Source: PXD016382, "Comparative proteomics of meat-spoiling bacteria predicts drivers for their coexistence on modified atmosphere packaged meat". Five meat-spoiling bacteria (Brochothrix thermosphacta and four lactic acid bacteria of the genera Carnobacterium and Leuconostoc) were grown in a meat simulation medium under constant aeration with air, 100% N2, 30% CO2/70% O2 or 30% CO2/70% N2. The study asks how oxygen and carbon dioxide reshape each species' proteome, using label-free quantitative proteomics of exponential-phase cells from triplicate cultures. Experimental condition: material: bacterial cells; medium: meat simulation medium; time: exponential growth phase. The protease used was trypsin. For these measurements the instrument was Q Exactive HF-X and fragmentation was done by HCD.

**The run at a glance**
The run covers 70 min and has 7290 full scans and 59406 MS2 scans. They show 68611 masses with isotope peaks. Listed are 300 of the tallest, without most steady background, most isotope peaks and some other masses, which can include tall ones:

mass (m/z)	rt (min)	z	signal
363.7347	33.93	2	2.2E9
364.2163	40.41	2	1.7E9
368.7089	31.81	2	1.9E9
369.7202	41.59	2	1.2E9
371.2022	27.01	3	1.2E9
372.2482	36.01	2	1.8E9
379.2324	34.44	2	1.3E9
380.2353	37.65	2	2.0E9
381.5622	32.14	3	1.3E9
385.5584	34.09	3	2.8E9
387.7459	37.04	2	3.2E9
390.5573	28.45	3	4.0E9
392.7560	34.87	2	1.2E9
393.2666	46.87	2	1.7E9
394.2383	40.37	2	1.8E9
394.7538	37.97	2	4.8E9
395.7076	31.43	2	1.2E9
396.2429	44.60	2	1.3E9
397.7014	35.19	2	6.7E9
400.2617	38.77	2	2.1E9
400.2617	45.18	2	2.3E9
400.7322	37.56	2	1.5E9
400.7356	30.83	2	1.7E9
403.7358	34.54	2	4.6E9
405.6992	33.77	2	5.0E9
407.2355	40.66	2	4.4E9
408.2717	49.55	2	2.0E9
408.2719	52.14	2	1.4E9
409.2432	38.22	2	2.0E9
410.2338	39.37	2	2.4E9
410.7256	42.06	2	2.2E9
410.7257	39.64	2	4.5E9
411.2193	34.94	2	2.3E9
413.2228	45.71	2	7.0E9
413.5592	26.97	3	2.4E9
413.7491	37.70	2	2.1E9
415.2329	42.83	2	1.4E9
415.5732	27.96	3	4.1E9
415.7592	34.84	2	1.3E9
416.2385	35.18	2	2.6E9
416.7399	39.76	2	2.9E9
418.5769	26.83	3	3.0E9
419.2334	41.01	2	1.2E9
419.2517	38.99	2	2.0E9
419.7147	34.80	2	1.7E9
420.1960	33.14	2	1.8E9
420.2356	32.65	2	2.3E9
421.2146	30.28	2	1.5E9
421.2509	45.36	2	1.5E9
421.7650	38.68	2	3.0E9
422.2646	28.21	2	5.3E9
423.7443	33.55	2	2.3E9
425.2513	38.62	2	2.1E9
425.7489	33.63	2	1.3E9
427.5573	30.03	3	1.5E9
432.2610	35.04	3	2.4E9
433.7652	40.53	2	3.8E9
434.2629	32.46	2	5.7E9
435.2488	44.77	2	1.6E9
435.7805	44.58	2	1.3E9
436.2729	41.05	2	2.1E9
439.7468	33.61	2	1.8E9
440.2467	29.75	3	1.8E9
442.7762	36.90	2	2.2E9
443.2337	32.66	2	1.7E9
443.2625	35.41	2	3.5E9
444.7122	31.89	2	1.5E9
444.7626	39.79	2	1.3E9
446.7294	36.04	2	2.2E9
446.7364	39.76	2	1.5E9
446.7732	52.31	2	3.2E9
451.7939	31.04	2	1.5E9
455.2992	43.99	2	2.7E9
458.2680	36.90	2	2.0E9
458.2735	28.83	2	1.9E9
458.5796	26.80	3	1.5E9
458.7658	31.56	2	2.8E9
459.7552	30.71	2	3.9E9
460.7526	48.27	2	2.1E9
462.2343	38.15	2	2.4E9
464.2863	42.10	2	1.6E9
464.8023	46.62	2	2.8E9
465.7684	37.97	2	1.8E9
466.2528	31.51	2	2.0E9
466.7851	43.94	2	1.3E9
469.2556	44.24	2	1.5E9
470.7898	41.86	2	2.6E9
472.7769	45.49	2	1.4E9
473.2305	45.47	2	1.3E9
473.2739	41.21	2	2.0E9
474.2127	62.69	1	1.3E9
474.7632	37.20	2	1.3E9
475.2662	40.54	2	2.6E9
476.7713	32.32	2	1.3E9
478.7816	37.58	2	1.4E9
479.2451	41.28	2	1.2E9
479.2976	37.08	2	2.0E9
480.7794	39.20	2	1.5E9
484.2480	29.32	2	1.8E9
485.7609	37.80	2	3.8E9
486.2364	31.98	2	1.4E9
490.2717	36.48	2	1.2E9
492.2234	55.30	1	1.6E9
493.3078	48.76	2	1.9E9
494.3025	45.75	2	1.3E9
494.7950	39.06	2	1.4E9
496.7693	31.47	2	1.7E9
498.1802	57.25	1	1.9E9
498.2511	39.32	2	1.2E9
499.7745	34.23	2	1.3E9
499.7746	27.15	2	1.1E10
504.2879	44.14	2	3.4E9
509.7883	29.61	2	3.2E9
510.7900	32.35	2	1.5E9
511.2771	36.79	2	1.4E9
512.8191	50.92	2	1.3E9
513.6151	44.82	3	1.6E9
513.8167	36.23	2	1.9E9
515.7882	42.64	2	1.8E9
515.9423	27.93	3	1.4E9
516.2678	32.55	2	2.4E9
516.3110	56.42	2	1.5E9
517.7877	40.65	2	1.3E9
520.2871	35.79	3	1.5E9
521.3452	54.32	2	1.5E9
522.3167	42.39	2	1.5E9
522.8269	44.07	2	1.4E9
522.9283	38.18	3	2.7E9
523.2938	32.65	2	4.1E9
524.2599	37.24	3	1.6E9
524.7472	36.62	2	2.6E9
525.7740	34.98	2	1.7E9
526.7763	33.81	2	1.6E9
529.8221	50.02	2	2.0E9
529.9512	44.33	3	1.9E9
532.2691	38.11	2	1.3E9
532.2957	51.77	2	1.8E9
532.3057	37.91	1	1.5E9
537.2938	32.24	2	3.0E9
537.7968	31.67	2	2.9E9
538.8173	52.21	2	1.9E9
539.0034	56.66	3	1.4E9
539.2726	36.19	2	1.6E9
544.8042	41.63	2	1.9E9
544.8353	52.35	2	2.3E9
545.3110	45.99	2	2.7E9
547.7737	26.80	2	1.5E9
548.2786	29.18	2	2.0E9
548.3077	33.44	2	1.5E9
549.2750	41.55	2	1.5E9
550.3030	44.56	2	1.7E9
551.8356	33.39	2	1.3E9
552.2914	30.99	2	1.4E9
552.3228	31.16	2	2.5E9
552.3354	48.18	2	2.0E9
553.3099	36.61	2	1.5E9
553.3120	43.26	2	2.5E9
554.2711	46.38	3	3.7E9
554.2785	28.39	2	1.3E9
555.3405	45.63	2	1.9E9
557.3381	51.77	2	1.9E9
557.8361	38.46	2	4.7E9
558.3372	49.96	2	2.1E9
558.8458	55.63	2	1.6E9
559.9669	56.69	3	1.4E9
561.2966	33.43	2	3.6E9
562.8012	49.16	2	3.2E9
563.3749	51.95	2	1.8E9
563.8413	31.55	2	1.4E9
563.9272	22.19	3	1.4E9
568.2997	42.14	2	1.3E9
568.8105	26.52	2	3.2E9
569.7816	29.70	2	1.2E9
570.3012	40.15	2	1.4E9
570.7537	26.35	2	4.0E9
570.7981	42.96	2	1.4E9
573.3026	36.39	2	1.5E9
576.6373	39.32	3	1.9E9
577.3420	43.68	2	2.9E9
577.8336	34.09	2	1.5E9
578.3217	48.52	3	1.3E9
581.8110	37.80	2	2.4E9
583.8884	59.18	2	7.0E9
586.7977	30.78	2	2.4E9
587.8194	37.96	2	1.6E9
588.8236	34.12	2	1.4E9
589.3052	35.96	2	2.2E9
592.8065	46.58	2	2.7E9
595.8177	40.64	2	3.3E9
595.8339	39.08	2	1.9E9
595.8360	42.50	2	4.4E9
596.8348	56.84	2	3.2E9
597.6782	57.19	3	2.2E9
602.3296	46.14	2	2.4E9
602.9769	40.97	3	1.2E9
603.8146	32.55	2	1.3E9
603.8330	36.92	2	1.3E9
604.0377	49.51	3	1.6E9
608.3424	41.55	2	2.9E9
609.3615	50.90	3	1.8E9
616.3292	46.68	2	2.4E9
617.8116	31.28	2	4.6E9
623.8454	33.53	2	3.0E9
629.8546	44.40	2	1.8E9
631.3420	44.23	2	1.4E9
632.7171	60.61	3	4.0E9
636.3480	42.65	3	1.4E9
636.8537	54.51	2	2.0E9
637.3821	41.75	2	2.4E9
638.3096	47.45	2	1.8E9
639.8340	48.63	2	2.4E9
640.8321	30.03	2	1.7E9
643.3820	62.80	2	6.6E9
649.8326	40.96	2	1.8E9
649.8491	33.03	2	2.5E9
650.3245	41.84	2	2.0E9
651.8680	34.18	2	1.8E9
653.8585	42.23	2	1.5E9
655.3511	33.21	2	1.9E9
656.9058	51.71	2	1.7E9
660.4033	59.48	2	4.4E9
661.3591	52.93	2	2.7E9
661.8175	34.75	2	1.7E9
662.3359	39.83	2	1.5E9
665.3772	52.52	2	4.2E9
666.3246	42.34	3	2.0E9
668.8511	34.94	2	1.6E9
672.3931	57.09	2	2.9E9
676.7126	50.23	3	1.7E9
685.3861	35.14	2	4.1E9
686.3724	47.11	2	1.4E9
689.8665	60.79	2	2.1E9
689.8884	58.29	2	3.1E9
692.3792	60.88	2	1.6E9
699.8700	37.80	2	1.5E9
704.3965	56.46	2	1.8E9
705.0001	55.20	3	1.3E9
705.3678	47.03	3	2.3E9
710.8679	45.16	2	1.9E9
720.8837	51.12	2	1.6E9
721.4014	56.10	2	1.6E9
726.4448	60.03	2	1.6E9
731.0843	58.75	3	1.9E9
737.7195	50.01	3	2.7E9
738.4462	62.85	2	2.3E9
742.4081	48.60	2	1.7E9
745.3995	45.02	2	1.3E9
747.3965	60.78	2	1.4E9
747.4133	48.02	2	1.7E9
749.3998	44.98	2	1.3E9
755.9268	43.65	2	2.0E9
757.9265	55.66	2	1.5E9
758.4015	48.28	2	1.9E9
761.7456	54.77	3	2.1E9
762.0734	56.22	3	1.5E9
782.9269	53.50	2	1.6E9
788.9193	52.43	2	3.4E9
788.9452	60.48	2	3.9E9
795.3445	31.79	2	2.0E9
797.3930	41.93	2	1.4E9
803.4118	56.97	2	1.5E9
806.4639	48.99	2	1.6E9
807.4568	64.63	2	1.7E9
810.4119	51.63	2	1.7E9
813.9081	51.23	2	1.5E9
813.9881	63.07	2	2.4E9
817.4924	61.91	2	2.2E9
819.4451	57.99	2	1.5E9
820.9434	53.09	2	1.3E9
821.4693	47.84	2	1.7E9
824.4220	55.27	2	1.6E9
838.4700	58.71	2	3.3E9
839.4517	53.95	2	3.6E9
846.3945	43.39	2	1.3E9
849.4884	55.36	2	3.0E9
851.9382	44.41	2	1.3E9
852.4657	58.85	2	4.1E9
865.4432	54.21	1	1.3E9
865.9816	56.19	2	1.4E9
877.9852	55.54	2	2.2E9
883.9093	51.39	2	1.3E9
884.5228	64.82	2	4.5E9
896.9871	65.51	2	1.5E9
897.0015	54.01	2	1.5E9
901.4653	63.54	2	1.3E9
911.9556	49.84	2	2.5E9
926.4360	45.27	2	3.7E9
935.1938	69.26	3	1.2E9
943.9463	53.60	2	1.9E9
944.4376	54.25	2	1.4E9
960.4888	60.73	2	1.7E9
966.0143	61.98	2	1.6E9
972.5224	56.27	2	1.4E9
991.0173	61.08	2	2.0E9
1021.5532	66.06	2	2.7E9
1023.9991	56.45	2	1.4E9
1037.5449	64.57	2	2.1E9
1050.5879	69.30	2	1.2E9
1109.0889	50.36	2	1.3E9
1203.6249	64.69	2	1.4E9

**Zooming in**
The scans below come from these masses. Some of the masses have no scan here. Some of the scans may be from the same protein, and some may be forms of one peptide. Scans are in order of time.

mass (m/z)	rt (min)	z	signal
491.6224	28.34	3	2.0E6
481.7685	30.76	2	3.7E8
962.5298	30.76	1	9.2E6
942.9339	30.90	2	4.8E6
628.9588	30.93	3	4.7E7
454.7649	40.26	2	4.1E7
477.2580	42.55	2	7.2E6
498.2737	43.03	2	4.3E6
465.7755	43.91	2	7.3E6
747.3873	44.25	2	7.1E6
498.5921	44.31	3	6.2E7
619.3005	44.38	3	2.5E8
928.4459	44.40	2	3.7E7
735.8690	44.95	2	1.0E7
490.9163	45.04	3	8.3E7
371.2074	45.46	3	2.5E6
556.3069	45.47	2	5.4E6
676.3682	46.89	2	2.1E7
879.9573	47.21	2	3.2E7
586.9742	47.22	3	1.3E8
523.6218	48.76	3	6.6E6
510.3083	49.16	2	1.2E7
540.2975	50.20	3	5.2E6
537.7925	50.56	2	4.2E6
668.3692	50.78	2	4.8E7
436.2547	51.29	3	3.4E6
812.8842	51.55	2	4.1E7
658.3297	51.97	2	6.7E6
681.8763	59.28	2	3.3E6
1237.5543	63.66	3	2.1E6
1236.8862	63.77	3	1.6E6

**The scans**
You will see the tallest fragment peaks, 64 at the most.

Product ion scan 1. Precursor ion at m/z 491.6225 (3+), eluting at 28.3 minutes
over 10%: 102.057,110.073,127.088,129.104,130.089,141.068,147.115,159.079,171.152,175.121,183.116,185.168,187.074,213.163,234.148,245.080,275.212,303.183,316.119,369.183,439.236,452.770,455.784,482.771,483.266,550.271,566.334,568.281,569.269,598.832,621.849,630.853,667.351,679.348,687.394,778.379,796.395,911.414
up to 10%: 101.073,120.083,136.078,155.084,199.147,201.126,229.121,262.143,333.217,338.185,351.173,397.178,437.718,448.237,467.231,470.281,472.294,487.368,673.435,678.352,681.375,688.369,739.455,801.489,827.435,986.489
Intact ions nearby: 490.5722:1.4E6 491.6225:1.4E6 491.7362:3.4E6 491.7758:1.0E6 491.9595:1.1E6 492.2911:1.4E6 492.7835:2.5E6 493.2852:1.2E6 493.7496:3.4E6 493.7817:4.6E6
Proposed peptide: VIESDKQADVLKK - near certain
Source protein: Helicase-exonuclease AddAB subunit AddB (addB, A0A1D2LUC4)
Peak assignments:
y1	147.115
y2	275.212
y4	487.368
y6	673.435
y7	801.489
y10²⁺	566.334
y11²⁺	630.853
y12²⁺	687.394
b2	213.163
b9	986.489
y1-H2O	129.104
y1-NH3	130.089
y11-H2O²⁺	621.849
a2	185.168
imm. Q	101.073
imm. E	102.057
Probable second peptide in the scan: ADEVETYR, charge 2, m/z 491.73; its peaks: y1 175.121, b2 187.074, b3 316.119, y2 338.185, y3 439.236, y4 568.281, y5 667.351, y6 796.395

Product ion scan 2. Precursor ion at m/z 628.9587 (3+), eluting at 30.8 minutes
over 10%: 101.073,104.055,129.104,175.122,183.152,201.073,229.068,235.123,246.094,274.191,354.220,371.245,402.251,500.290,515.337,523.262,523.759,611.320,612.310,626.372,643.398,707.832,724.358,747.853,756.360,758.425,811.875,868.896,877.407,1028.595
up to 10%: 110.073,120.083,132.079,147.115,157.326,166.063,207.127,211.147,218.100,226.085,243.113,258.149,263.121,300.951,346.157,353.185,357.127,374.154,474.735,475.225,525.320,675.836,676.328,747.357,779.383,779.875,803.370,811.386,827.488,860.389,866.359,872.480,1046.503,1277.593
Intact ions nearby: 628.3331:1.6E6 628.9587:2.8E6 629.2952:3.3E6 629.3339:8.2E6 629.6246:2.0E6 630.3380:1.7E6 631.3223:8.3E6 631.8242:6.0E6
Proposed peptide: MNQPHEEM[Oxidation]NDQLQVR - near certain
Source protein: Lysine--tRNA ligase (lysS, A0A291BXU3)
Peak assignments:
y1	175.122
y2	274.191
y3	402.251
y4	515.337
y5	643.398
y6	758.425
y10	1277.593
y11²⁺	707.832
y12²⁺	756.360
y14²⁺	877.407
b2	246.094
b3	374.154
b7	866.359
y5-NH3	626.372
y11-CH4SO²⁺	675.836
y12-CH4SO²⁺	724.358
y12-H2O²⁺	747.357
y12-NH3²⁺	747.853
y13-H2O²⁺	811.386
y13-NH3²⁺	811.875
y14-NH3²⁺	868.896
b2-NH3	229.068
b3-NH3	357.127
a2	218.100
a3	346.157
int. PH-CO	207.127
int. PH	235.123
int. NQ	243.113
imm. Q	101.073
imm. M	104.055
imm. H	110.073

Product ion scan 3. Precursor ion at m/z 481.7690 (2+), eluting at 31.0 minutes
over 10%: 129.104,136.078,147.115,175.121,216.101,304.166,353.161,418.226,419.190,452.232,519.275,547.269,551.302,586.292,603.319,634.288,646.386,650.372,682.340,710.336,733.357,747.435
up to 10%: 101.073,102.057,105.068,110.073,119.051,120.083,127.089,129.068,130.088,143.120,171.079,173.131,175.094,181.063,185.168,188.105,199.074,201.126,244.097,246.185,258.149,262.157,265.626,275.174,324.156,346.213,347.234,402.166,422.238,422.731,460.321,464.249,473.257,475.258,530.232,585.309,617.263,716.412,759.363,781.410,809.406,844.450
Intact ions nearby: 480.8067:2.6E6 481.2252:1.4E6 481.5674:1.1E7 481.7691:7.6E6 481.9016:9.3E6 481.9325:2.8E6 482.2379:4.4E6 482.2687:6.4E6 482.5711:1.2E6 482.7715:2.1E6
Proposed peptide: TNTGELTVK - very likely
Source protein: Lysine--tRNA ligase (lysS, A0A291BXU3)
Peak assignments:
y1	147.115
y2	246.185
y3	347.234
y4	460.321
y6	646.386
y7	747.435
b2	216.101
y1-H2O	129.104
y1-NH3	130.088
y8-NH3	844.450
y8-H2O²⁺	422.238
y8-NH3²⁺	422.731
b2-NH3	199.074
a2	188.105
prec-NH3²⁺	473.257
imm. E	102.057

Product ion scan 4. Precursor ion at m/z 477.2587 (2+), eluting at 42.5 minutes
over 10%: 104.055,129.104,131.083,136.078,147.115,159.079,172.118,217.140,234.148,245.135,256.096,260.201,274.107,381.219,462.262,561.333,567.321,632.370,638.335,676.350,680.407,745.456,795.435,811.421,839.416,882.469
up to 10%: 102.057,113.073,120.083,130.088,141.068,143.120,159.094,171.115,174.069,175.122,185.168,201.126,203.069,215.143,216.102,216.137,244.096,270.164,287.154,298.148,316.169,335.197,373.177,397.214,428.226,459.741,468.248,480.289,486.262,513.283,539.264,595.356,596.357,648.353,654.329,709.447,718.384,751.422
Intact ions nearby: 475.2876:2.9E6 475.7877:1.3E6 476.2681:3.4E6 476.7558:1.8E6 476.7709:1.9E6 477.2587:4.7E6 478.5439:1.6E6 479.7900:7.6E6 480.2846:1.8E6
Proposed peptide: ASDLSVFSK - near certain
Source protein: Helicase-exonuclease AddAB subunit AddB (addB, A0A1D2LUC4)
Peak assignments:
y1	147.115
y2	234.148
y3	381.219
y4	480.289
y5	567.321
y6	680.407
y7	795.435
y8	882.469
b2	159.079
b3	274.107
y1-H2O	129.104
y1-NH3	130.088
y2-H2O	216.137
b2-H2O	141.068
b3-H2O	256.096
a2	131.083
prec-H2O²⁺	468.248
imm. F	120.083

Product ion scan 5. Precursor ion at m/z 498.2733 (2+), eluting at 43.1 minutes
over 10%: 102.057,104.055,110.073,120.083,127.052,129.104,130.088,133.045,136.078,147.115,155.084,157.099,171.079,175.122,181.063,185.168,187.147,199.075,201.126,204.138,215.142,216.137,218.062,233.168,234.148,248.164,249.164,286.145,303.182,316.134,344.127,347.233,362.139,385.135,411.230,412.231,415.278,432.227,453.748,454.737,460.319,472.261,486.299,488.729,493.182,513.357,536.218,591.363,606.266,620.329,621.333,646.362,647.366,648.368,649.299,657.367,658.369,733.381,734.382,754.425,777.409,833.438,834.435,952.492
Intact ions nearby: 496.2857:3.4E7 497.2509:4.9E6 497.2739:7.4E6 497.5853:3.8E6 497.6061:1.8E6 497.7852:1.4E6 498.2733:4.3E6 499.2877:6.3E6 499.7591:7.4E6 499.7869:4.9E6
Proposed peptide: AT[Dehydrated]SYMILSK - likely or ATS[Dehydrated]YMILSK - long shot
Positional isomers that this scan does not fully resolve.
Source protein: Lysine--tRNA ligase (lysS, A0A291BXU3)
Peak assignments (top candidate):
y1	147.115
y2	234.148
y3	347.233
y4	460.319
y5	591.363
y6	754.425
b2	155.084
b5	536.218
y1-H2O	129.104
y1-NH3	130.088
y2-H2O	216.137
y7-H2O²⁺	412.231
y8-H2O²⁺	453.748
imm. M	104.055
imm. Y	136.078

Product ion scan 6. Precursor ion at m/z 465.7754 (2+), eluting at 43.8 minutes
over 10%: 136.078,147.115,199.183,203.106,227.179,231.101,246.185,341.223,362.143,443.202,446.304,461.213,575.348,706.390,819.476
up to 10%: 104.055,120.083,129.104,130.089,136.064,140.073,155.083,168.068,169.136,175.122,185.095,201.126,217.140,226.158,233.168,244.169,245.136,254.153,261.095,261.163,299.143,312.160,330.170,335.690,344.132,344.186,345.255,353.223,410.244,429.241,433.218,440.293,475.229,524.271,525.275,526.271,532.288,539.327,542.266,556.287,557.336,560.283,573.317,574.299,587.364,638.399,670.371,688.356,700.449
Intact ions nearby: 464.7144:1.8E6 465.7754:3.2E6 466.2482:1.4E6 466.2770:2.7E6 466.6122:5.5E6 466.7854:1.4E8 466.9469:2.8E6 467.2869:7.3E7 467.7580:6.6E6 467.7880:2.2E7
Proposed peptide: TELFVPPK - near certain
Source protein: Helicase-exonuclease AddAB subunit AddB (addB, A0A1D2LUC4)
Peak assignments:
y1	147.115
y2	244.169
y3	341.223
y4	440.293
y5	587.364
y6	700.449
b2	231.101
b3	344.186
y1-H2O	129.104
y1-NH3	130.089
y2-H2O	226.158
a2	203.106
imm. F	120.083

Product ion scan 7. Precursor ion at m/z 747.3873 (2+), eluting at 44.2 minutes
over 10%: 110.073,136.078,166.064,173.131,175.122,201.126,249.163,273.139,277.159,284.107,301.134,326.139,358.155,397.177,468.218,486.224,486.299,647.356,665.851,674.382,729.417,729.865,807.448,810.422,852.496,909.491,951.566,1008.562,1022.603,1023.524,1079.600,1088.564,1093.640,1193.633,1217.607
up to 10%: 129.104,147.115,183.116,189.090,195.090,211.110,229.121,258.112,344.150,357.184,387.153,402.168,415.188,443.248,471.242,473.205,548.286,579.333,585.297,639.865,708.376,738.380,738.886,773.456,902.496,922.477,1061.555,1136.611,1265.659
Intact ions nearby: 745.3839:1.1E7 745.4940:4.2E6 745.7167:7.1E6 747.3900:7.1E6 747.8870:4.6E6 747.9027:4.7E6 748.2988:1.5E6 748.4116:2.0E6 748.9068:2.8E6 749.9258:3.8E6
Proposed peptide: YHGLTDVEQIYR - near certain
Source protein: Lysine--tRNA ligase (lysS, A0A291BXU3)
Peak assignments:
y1	175.122
y4	579.333
y5	708.376
y6	807.448
y7	922.477
y8	1023.524
y9	1136.611
y10	1193.633
y11²⁺	665.851
b2	301.134
b3	358.155
b4	471.242
a2	273.139
a4	443.248
prec-H2O²⁺	738.380
int. DVE-H2O	326.139
int. DVE	344.150
int. VEQ	357.184
imm. H	110.073
imm. Y	136.078
prec-H2O²⁺+i	738.886

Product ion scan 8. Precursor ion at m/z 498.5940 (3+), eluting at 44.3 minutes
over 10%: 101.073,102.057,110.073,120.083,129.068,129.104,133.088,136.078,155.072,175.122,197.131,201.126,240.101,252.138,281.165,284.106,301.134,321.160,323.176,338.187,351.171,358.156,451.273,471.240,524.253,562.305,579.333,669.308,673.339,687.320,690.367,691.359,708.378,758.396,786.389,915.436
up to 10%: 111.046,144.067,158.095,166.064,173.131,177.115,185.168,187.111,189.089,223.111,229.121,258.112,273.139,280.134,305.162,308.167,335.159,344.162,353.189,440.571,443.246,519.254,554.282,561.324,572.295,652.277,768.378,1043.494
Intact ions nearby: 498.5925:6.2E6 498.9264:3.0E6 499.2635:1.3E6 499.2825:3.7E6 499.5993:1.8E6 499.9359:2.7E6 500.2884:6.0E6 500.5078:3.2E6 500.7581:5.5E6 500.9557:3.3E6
Same neutral mass as scan 7, at another charge and at about the same time. Shared peaks include that scan's b2, b3, b4, y1, y4 and y5.
Proposed peptide: YHGLTDVEQIYR - near certain
Source protein: Lysine--tRNA ligase (lysS, A0A291BXU3)
Peak assignments:
y1	175.122
y2	338.187
y3	451.273
y4	579.333
y5	708.378
b2	301.134
b3	358.156
b4	471.240
b5	572.295
b6	687.320
b6²⁺	344.162
b7	786.389
b8	915.436
b9	1043.494
y1-NH3	158.095
y2-NH3	321.160
y4-H2O	561.324
y4-NH3	562.305
y5-H2O	690.367
b5-H2O	554.282
b6-H2O	669.308
b6-H2O²⁺	335.159
b7-H2O	768.378
a2	273.139
a4	443.246
a7	758.396
int. VE-CO	201.126
int. VE	229.121
int. EQ-H2O	240.101
int. EQ	258.112
imm. Q	101.073
imm. E	102.057
imm. H	110.073
imm. Y	136.078

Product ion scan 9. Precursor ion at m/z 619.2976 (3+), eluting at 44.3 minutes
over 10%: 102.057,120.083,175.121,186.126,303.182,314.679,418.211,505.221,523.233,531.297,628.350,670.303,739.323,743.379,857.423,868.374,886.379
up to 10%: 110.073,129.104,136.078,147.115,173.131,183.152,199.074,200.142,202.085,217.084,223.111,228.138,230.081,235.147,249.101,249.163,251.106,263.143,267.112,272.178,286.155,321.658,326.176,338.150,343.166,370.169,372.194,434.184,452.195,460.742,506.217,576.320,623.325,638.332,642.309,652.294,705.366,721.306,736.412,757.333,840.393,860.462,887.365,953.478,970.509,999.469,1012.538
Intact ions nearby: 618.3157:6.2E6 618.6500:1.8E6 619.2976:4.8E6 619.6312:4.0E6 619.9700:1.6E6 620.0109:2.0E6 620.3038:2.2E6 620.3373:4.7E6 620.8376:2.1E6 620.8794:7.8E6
Proposed peptide: EHANAFSELNDPIDQR - near certain
Source protein: Lysine--tRNA ligase (lysS, A0A291BXU3)
Peak assignments:
y1	175.121
y2	303.182
y3	418.211
y4	531.297
y5	628.350
y5²⁺	314.679
y6	743.379
y6²⁺	372.194
y7	857.423
y8	970.509
b2	267.112
b3	338.150
b4	452.195
b5	523.233
b6	670.303
b7	757.333
b8	886.379
b9	999.469
y2-NH3	286.155
y7-NH3	840.393
y8-NH3	953.478
b2-H2O	249.101
b4-H2O	434.184
b5-H2O	505.221
b6-H2O	652.294
b7-H2O	739.323
b7-H2O²⁺	370.169
b8-H2O	868.374
a1	102.057
a6	642.309
int. SE-H2O	199.074
int. LN-CO	200.142
int. ND-CO	202.085
int. SE	217.084
int. LN	228.138
int. ND	230.081
int. DPI	326.176
int. LND	343.166
imm. H	110.073
imm. F	120.083

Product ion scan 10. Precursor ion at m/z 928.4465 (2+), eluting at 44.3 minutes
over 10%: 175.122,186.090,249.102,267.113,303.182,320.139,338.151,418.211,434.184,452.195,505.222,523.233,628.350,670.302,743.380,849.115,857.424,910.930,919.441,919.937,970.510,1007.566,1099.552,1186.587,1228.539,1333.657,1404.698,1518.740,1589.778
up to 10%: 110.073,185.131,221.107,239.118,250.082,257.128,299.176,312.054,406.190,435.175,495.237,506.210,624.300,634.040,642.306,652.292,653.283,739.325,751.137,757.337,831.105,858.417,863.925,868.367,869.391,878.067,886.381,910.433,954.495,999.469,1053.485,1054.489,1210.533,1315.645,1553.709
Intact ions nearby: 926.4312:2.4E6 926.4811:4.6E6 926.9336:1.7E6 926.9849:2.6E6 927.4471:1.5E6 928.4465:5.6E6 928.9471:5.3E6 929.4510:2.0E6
The same neutral mass as scan 9, at another charge and at about the same time. Shared peaks include scan 9's b9, y1, y2, y3, y5, y6, y7 and y8.
Proposed peptide: EHANAFSELNDPIDQR - near certain
Source protein: Lysine--tRNA ligase (lysS, A0A291BXU3)
Peak assignments:
y1	175.122
y2	303.182
y3	418.211
y5	628.350
y6	743.380
y7	857.424
y8	970.510
y9	1099.552
y10	1186.587
y11	1333.657
y12	1404.698
y13	1518.740
y14	1589.778
y15²⁺	863.925
b2	267.113
b3	338.151
b4	452.195
b5	523.233
b6	670.302
b7	757.337
b8	886.381
b9	999.469
b11	1228.539
b14	1553.709
y11-H2O	1315.645
b2-H2O	249.102
b3-H2O	320.139
b4-H2O	434.184
b5-H2O	505.222
b5-NH3	506.210
b6-H2O	652.292
b6-NH3	653.283
b7-H2O	739.325
b8-H2O	868.367
b11-H2O	1210.533
a2	239.118
a5	495.237
a6	642.306
prec-H2O²⁺	919.441
prec-NH3²⁺	919.937
int. AN	186.090
int. ANA	257.128
imm. H	110.073

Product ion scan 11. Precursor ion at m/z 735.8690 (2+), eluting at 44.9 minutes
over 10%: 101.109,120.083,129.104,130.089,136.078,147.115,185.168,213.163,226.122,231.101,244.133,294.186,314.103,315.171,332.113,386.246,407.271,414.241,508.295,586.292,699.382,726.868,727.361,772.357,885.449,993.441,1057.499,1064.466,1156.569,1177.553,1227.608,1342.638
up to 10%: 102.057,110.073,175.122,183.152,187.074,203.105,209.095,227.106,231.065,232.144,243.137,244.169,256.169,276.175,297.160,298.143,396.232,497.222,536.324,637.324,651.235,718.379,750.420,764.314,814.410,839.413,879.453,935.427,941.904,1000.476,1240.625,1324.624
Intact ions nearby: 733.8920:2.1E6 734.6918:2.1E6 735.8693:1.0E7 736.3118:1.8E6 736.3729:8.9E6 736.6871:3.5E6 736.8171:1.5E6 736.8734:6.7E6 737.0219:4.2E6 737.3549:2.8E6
Proposed peptide: KDAVGDADYELFK - near certain
Source protein: Lysine--tRNA ligase (lysS, A0A291BXU3)
Peak assignments:
y1	147.115
y2	294.186
y3	407.271
y5	699.382
y6	814.410
y7	885.449
y8	1000.476
y9	1057.499
y10	1156.569
y11	1227.608
y12	1342.638
b2	244.133
b3	315.171
b4	414.241
b6	586.292
b8	772.357
b9	935.427
b10	1064.466
b11	1177.553
b12	1324.624
y1-H2O	129.104
y1-NH3	130.089
y2-H2O	276.175
b2-H2O	226.122
b2-NH3	227.106
b3-H2O	297.160
b3-NH3	298.143
b4-H2O	396.232
a1	101.109
a4	386.246
prec-H2O²⁺	726.868
prec-NH3²⁺	727.361
int. DA	187.074
int. EL	243.137
imm. E	102.057
imm. F	120.083
imm. Y	136.078

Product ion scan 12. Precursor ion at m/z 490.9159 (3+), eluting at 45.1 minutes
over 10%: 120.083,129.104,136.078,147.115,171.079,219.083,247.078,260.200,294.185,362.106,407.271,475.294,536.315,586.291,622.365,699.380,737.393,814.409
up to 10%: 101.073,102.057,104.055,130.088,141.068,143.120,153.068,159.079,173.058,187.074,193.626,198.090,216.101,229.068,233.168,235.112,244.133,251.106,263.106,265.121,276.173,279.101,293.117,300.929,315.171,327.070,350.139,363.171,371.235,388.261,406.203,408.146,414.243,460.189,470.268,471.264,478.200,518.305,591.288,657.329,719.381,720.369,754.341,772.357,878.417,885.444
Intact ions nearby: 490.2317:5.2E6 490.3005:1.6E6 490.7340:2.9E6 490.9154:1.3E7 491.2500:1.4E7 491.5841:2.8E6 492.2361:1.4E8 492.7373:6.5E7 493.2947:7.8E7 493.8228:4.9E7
The same neutral mass as scan 11, in a different charge state and at about the same time. Shared peaks include scan 11's b6, b8, y1, y2, y3, y5, y6 and y7.
Proposed peptide: KDAVGDADYELFK - near certain
Source protein: Lysine--tRNA ligase (lysS, A0A291BXU3)
Peak assignments:
y1	147.115
y2	294.185
y3	407.271
y4	536.315
y5	699.380
y6	814.409
y7	885.444
b2	244.133
b3	315.171
b4	414.243
b5	471.264
b6	586.291
b7	657.329
b8	772.357
y1-H2O	129.104
y1-NH3	130.088
y2-H2O	276.173
y4-H2O	518.305
b8-H2O	754.341
int. ADY	350.139
int. YEL	406.203
int. DYE	408.146
imm. E	102.057
imm. F	120.083
imm. Y	136.078

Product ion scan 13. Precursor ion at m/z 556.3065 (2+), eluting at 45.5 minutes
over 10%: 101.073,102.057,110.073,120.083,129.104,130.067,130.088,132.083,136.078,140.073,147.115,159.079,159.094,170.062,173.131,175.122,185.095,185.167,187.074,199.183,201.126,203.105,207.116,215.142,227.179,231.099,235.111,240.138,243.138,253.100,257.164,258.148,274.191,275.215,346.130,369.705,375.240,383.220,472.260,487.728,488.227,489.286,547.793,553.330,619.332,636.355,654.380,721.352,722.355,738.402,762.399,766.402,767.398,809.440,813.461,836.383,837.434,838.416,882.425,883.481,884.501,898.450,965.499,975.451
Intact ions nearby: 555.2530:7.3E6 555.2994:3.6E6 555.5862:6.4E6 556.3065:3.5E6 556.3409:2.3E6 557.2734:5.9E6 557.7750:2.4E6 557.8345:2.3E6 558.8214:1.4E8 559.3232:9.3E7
Proposed peptide: SLRDFFAQK - near certain
Source protein: Lysine--tRNA ligase (lysS, A0A291BXU3)
Peak assignments:
y1	147.115
b2	201.126
b4	472.260
b5	619.332
b6	766.402
b7	837.434
b8	965.499
y1-H2O	129.104
y1-NH3	130.088
y2-H2O	257.164
y2-NH3	258.148
a2	173.131
a6	738.402
a7	809.440
prec-NH3²⁺	547.793
imm. Q	101.073
imm. F	120.083

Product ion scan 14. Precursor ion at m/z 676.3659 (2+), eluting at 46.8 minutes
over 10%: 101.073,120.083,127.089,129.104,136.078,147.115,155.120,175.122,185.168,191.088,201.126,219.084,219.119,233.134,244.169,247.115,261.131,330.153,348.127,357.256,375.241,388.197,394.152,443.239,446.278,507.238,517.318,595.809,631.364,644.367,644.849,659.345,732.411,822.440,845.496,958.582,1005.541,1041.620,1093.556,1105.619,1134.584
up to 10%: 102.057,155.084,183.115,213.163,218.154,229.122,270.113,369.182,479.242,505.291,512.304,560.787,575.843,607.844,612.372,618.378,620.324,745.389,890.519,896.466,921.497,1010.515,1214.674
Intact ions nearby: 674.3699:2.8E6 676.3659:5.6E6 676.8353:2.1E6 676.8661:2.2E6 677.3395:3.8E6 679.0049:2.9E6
Proposed peptide: M[Oxidation]VM[Oxidation]LLTNAASIR - near certain
Source protein: Lysine--tRNA ligase (lysS, A0A291BXU3)
Peak assignments:
y1	175.122
y3	375.241
y4	446.278
y5	517.318
y6	631.364
y7	732.411
y8	845.496
y9	958.582
y10	1105.619
b2	247.115
b3	394.152
b4	507.238
b5	620.324
y10-CH4SO	1041.620
b2-CH4SO	183.115
b3-CH4SO	330.153
b4-CH4SO	443.239
a2	219.119
a4	479.242
prec-CH4SO²⁺	644.367
int. SI	201.126
int. M[Oxidation]L-CO	233.134
int. M[Oxidation]L	261.131

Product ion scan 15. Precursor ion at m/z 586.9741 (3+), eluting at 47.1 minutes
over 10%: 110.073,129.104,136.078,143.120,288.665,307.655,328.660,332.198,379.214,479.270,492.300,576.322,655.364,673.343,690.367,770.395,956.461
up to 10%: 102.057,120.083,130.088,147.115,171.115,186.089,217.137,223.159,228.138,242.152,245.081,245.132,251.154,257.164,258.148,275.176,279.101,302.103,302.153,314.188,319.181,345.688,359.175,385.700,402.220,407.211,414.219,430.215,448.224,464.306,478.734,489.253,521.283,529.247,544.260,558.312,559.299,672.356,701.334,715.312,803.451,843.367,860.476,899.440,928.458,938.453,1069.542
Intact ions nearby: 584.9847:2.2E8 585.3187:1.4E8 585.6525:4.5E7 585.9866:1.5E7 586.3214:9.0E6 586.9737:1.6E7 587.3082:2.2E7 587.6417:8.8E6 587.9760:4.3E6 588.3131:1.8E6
Proposed peptide: LQHLYDEGINPFGQK - near certain
Source protein: Lysine--tRNA ligase (lysS, A0A291BXU3)
Peak assignments:
y1	147.115
y2	275.176
y3	332.198
y4	479.270
y5	576.322
y5²⁺	288.665
y6	690.367
y6²⁺	345.688
y7	803.451
y8	860.476
b2	242.152
b3	379.214
b4	492.300
b5	655.364
b6	770.395
b6²⁺	385.700
b7	899.440
b8	956.461
b8²⁺	478.734
b9	1069.542
y1-H2O	129.104
y1-NH3	130.088
y2-H2O	257.164
y2-NH3	258.148
y3-H2O	314.188
y5-NH3	559.299
y6-NH3	673.343
y10-NH3²⁺	544.260
b5-H2O²⁺	319.181
b8-H2O	938.453
a4	464.306
int. GI-CO	143.120
int. GI	171.115
int. GQ	186.089
int. PF-CO	217.137
int. HL-CO	223.159
int. IN	228.138
int. DE	245.081
int. PF	245.132
int. HL	251.154
int. YD	279.101
int. DEG	302.103
int. PFG	302.153
int. NPF	359.175
int. HLY	414.219
int. PFGQ	430.215
int. HLYD	529.247
imm. E	102.057
imm. H	110.073
imm. F	120.083
imm. Y	136.078

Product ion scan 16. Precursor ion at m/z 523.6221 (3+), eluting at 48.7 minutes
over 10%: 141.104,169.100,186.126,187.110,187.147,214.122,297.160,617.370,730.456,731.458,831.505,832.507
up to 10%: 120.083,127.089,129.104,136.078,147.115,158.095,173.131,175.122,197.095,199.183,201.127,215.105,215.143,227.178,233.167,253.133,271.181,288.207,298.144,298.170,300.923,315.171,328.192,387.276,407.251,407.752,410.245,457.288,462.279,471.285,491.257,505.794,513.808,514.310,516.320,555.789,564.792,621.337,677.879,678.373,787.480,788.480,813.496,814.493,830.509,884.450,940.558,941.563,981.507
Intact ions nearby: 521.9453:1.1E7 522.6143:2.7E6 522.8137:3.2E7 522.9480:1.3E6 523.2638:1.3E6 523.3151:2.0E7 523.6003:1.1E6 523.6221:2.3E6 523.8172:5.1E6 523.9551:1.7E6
Proposed peptide: DVLLFPTMRPHDK - very likely
Source protein: Lysine--tRNA ligase (lysS, A0A291BXU3)
Peak assignments:
y1	147.115
y7	884.450
y8	981.507
y8²⁺	491.257
y9²⁺	564.792
y10²⁺	621.337
y11²⁺	677.879
b2	215.105
b3	328.192
y1-H2O	129.104
y9-H2O²⁺	555.789
b2-H2O	197.095
a2	187.110
imm. F	120.083

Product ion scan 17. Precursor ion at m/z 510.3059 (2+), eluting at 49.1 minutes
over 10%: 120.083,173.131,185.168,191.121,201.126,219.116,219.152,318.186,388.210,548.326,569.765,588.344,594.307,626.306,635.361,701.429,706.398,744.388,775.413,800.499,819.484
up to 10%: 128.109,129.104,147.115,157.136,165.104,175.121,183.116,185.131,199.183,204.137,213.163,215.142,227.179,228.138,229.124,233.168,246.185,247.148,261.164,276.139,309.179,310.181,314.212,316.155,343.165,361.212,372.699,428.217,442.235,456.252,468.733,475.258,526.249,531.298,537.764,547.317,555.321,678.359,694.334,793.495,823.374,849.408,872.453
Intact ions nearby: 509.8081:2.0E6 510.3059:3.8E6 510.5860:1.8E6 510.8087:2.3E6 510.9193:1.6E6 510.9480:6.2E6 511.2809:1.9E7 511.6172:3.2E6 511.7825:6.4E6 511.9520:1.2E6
Proposed peptide: SLLASPYLR - near certain
Source protein: Helicase-exonuclease AddAB subunit AddB (addB, A0A1D2LUC4)
Peak assignments:
y1	175.121
y4	548.326
y5	635.361
y5²⁺	318.186
y6	706.398
y7	819.484
b2	201.126
b3	314.212
y4-NH3	531.298
y5-H2O²⁺	309.179
b2-H2O	183.116
a2	173.131

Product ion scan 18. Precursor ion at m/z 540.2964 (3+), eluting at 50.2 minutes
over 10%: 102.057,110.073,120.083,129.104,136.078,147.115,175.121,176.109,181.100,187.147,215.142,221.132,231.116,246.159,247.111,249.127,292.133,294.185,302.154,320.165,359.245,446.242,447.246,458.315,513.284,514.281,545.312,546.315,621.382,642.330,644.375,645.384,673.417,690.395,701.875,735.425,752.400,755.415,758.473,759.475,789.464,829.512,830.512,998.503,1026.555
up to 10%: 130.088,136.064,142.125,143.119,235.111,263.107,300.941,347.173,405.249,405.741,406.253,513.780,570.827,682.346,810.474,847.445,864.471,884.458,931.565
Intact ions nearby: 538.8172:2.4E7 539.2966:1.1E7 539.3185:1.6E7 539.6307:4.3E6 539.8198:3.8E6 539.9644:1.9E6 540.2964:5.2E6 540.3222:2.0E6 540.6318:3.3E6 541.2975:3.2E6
Proposed peptide: QRIDELENYVLAR - near certain
Source protein: Helicase-exonuclease AddAB subunit AddB (addB, A0A1D2LUC4)
Peak assignments:
y1	175.121
y2	246.159
y3	359.245
y4	458.315
y5	621.382
y6	735.425
y7	864.471
b4	513.284
b5	642.330
b6	755.415
b7	884.458
b8	998.503
y7-NH3	847.445
imm. E	102.057
imm. Y	136.078
Probable second peptide in the scan: FTALVVVGDR, charge 2, m/z 538.82; its peaks: b2 249.127, b3 320.165, y3 347.173, y4 446.242, y5 545.312

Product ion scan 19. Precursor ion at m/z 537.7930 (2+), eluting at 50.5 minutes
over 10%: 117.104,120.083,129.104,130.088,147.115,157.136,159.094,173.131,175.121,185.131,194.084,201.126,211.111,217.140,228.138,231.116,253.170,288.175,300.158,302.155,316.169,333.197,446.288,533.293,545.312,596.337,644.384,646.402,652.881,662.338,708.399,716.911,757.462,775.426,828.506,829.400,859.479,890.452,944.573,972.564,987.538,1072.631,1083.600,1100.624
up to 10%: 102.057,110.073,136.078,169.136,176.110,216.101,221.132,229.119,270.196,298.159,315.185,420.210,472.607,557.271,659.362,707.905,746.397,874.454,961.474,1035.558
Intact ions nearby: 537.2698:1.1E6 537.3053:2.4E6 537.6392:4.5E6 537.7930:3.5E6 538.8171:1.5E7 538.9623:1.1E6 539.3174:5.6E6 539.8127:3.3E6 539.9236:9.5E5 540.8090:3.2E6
Proposed peptide: ALDIEMNLR - near certain
Source protein: Lysine--tRNA ligase (lysS, A0A291BXU3)
Peak assignments:
y1	175.121
y4	533.293
y5	662.338
y6	775.426
y7	890.452
b2	185.131
b3	300.158
y2-H2O	270.196
a2	157.136
imm. E	102.057

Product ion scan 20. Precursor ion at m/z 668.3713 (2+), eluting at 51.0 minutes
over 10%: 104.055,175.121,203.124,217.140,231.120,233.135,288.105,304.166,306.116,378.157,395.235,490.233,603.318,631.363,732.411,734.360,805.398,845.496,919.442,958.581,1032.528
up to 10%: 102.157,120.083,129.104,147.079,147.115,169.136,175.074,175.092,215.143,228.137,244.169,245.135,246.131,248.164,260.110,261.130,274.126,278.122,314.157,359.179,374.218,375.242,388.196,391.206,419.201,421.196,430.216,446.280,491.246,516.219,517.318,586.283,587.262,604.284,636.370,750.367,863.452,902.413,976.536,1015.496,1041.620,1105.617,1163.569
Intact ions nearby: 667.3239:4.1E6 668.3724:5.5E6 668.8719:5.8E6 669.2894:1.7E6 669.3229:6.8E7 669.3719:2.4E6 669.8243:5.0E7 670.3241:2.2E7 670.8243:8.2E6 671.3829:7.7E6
Relative to scan 14, this peptide measures about 15.99 Da lighter. The peaks in common include that scan's y3, y4, y5, y6, y7, y8, y9 and y10. Shifted by that mass: that scan's b2 to 231.120, b3 to 378.157, b4 to 491.246.
Proposed peptide: MVM[Oxidation]LLTNAASIR - near certain
Source protein: Lysine--tRNA ligase (lysS, A0A291BXU3)
Peak assignments:
y1	175.121
y3	375.242
y4	446.280
y5	517.318
y6	631.363
y7	732.411
y8	845.496
y9	958.581
y10	1105.617
b2	231.120
b3	378.157
b4	491.246
y10-CH4SO	1041.620
b3-CH4SO	314.157
a2	203.124
prec-CH4SO²⁺	636.370
int. M[Oxidation]LL	374.218
imm. M	104.055
Probable second peptide in the scan: SSMINAMLGEER, charge 2, m/z 669.32; its peaks: b2 175.074, y2 304.166, b3 306.116, b4 419.201, y4 490.233, y5 603.318, b6 604.284, y6 734.360, y7 805.398, y8 919.442, y9 1032.528, y10 1163.569

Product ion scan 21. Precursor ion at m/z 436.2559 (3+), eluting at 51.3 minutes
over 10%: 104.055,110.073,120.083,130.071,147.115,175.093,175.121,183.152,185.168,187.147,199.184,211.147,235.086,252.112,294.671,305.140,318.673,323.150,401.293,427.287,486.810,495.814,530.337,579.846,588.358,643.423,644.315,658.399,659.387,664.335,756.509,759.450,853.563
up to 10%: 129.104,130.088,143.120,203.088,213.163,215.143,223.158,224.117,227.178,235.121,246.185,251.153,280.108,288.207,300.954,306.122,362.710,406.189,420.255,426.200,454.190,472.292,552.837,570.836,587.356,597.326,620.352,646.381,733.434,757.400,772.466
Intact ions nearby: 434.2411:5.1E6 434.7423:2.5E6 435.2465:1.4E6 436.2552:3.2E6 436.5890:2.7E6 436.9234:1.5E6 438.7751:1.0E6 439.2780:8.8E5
Proposed peptide: MANHPLIELLR - near certain
Source protein: Helicase-exonuclease AddAB subunit AddB (addB, A0A1D2LUC4)
Peak assignments:
y1	175.121
y2	288.207
y3	401.293
y4	530.337
y5	643.423
y6	756.509
y7	853.563
y7²⁺	427.287
y8²⁺	495.814
y9²⁺	552.837
y10²⁺	588.358
b2	203.088
b4	454.190
b6	664.335
y8-H2O²⁺	486.810
y10-NH3²⁺	579.846
a2	175.093
a4	426.200
int. PL-CO	183.152
int. LI-CO	199.184
int. PL	211.147
int. NH-CO	224.117
int. LI	227.178
int. HP	235.121
int. NH	252.112
int. ANH	323.150
imm. M	104.055
imm. H	110.073

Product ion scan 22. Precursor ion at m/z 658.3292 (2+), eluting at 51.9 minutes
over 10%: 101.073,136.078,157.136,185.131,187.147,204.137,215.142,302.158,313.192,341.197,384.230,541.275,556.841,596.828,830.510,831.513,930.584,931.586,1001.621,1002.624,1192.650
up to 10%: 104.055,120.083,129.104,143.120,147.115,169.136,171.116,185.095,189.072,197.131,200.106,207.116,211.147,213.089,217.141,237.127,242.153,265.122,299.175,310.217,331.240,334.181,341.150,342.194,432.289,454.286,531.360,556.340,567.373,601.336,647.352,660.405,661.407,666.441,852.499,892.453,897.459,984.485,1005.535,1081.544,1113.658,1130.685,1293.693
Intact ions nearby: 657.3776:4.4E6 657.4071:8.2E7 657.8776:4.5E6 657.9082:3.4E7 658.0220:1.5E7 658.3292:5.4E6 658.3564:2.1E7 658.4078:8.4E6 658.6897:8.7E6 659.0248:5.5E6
Proposed peptide: FSPSNFEVGFGK - very likely
Source protein: Helicase-exonuclease AddAB subunit AddB (addB, A0A1D2LUC4)
Peak assignments:
y1	147.115
y2	204.137
y8	897.459
y9	984.485
y10	1081.544
y10²⁺	541.275
y1-H2O	129.104
y3-NH3	334.181
a2	207.116
imm. F	120.083
Probable second peptide in the scan: ALQAVGLEVTAIK, charge 2, m/z 656.91; its peaks: b2 185.131, b3 313.192, y3 331.240, b4 384.230, y4 432.289, y5 531.360, y6 660.405, y8 830.510

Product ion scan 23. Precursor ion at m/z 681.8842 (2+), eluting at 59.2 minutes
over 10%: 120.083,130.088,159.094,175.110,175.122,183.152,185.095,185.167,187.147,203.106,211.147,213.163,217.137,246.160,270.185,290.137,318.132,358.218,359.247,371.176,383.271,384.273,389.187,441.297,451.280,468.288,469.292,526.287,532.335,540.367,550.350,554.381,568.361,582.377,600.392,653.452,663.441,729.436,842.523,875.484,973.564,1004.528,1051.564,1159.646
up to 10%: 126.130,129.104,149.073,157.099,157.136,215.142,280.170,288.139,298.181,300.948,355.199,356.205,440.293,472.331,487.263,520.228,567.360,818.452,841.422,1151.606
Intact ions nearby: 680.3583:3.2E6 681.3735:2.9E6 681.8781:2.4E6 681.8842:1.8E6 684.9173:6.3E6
Proposed peptide: TTWMIEQIIAR via the M+1 peak - very likely
Source protein: Helicase-exonuclease AddAB subunit AddB (addB, A0A1D2LUC4)
Peak assignments:
y1	175.122
y2	246.160
y3	359.247
y4	472.331
y5	600.392
y6	729.436
y7	842.523
y8	973.564
y9	1159.646
b2	203.106
b3	389.187
b4	520.228
b2-H2O	185.095
b3-H2O	371.176
a2	175.110
int. TW	288.139
int. WM-CO	290.137
int. WM	318.132
imm. W	159.094

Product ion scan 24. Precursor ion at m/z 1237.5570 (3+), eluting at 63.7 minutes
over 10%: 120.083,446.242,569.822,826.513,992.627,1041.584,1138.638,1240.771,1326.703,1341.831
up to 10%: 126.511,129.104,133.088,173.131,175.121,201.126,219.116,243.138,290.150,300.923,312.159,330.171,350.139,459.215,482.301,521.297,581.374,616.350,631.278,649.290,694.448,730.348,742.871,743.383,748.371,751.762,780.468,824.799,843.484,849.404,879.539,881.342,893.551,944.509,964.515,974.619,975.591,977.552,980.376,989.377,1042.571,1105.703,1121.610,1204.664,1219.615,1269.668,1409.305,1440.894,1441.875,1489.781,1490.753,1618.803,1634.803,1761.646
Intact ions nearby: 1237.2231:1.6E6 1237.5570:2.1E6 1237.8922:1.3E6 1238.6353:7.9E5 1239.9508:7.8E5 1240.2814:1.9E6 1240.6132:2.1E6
Proposed peptide: EEGNDEAHEMDEDFLESLEYGMPPTGGLGIGVDR via the M+2 peak - very likely
Source protein: Lysine--tRNA ligase (lysS, A0A291BXU3)
Peak assignments:
y1	175.121
y2	290.150
y4	446.242
y6	616.350
y9	843.484
y11	1041.584
y11²⁺	521.297
y12	1138.638
y12²⁺	569.822
y13	1269.668
y14	1326.703
y15	1489.781
y16	1618.803
b14²⁺	824.799
b15²⁺	881.342
b17²⁺	989.377
y12-NH3	1121.610
b17-H2O²⁺	980.376
int. SL-CO	173.131
int. SL	201.126
int. LE	243.138
int. LES-H2O	312.159
int. LES	330.171
int. EYG	350.139
int. ESLE	459.215
imm. F	120.083

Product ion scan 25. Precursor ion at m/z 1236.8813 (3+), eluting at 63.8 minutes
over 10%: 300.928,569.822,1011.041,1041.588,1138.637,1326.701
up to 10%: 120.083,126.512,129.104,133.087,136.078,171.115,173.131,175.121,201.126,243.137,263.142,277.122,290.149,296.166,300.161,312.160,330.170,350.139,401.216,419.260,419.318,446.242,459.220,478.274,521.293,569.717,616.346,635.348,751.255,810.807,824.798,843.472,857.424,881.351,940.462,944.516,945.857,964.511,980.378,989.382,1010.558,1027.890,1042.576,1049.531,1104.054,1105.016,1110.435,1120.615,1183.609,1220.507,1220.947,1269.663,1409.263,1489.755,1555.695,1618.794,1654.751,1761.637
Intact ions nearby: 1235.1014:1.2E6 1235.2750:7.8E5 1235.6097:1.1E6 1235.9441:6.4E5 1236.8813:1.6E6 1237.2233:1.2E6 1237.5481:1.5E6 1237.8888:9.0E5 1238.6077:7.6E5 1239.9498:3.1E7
Proposed peptide: EEGNDEAHEMDEDFLESLEYGMPPTGGLGIGVDR - very likely
Source protein: Lysine--tRNA ligase (lysS, A0A291BXU3)
Peak assignments:
y1	175.121
y2	290.149
y4	446.242
y6	616.346
y9	843.472
y10	944.516
y11	1041.588
y11²⁺	521.293
y12	1138.637
y12²⁺	569.822
y13	1269.663
y13²⁺	635.348
y14	1326.701
y15	1489.755
y16	1618.794
b13²⁺	751.255
b14²⁺	824.798
b15	1761.637
b15²⁺	881.351
b16²⁺	945.857
b17²⁺	989.382
b19²⁺	1110.435
b21²⁺	1220.507
y6-NH3²⁺	300.161
y12-H2O	1120.615
y17-H2O²⁺	857.424
b17-H2O²⁺	980.378
int. GL	171.115
int. SL-CO	173.131
int. SL	201.126
int. LE	243.137
int. LES-H2O	312.160
int. LES	330.170
int. EYG	350.139
imm. F	120.083
imm. Y	136.078

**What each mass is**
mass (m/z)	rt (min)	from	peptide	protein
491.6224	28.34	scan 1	VIESDKQADVLKK	addB
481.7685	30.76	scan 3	TNTGELTVK	lysS
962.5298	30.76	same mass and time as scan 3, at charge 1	TNTGELTVK	lysS
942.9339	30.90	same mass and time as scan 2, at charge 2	MNQPHEEM[Oxidation]NDQLQVR	lysS
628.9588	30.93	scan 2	MNQPHEEM[Oxidation]NDQLQVR	lysS
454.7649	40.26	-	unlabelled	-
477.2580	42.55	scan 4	ASDLSVFSK	addB
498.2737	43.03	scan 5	AT[Dehydrated]SYMILSK (site uncertain)	lysS
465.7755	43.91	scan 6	TELFVPPK	addB
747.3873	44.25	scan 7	YHGLTDVEQIYR	lysS
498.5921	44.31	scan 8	YHGLTDVEQIYR	lysS
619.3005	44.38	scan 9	EHANAFSELNDPIDQR	lysS
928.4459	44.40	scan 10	EHANAFSELNDPIDQR	lysS
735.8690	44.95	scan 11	KDAVGDADYELFK	lysS
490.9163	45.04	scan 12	KDAVGDADYELFK	lysS
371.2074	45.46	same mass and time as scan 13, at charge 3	SLRDFFAQK	lysS
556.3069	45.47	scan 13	SLRDFFAQK	lysS
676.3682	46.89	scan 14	M[Oxidation]VM[Oxidation]LLTNAASIR	lysS
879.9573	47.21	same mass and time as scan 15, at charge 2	LQHLYDEGINPFGQK	lysS
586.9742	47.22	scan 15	LQHLYDEGINPFGQK	lysS
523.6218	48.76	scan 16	DVLLFPTMRPHDK	lysS
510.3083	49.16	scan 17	SLLASPYLR	addB
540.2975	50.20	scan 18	QRIDELENYVLAR	addB
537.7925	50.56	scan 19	ALDIEMNLR	lysS
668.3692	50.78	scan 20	MVM[Oxidation]LLTNAASIR	lysS
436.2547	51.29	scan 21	MANHPLIELLR	addB
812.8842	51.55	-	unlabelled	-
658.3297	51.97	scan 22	FSPSNFEVGFGK	addB
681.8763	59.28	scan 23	TTWMIEQIIAR via the M+1 peak	addB
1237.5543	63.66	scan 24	EEGNDEAHEMDEDFLESLEYGMPPTGGLGIGVDR via the M+2 peak	lysS
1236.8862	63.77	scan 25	EEGNDEAHEMDEDFLESLEYGMPPTGGLGIGVDR	lysS

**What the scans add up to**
- Scans 1, 4, 6, 17, 18, 21, 22 and 23: 8 peptides of Helicase-exonuclease AddAB subunit AddB (addB, A0A1D2LUC4). These scans cover residues 15-25, 103-111, 370-380, 401-408, 416-428, 670-678, 904-915 and 1138-1150 of its 1160 residues.
- Scans 2, 3, 5, 7, 8, 9, 10, 11, 12, 13, 14, 15, 16, 19, 20, 24 and 25: 12 peptides of Lysine--tRNA ligase (lysS, A0A291BXU3). These scans cover residues 10-24, 28-42, 104-116, 133-150, 159-170, 195-203, 231-239, 422-437 and 448-506 of its 506 residues.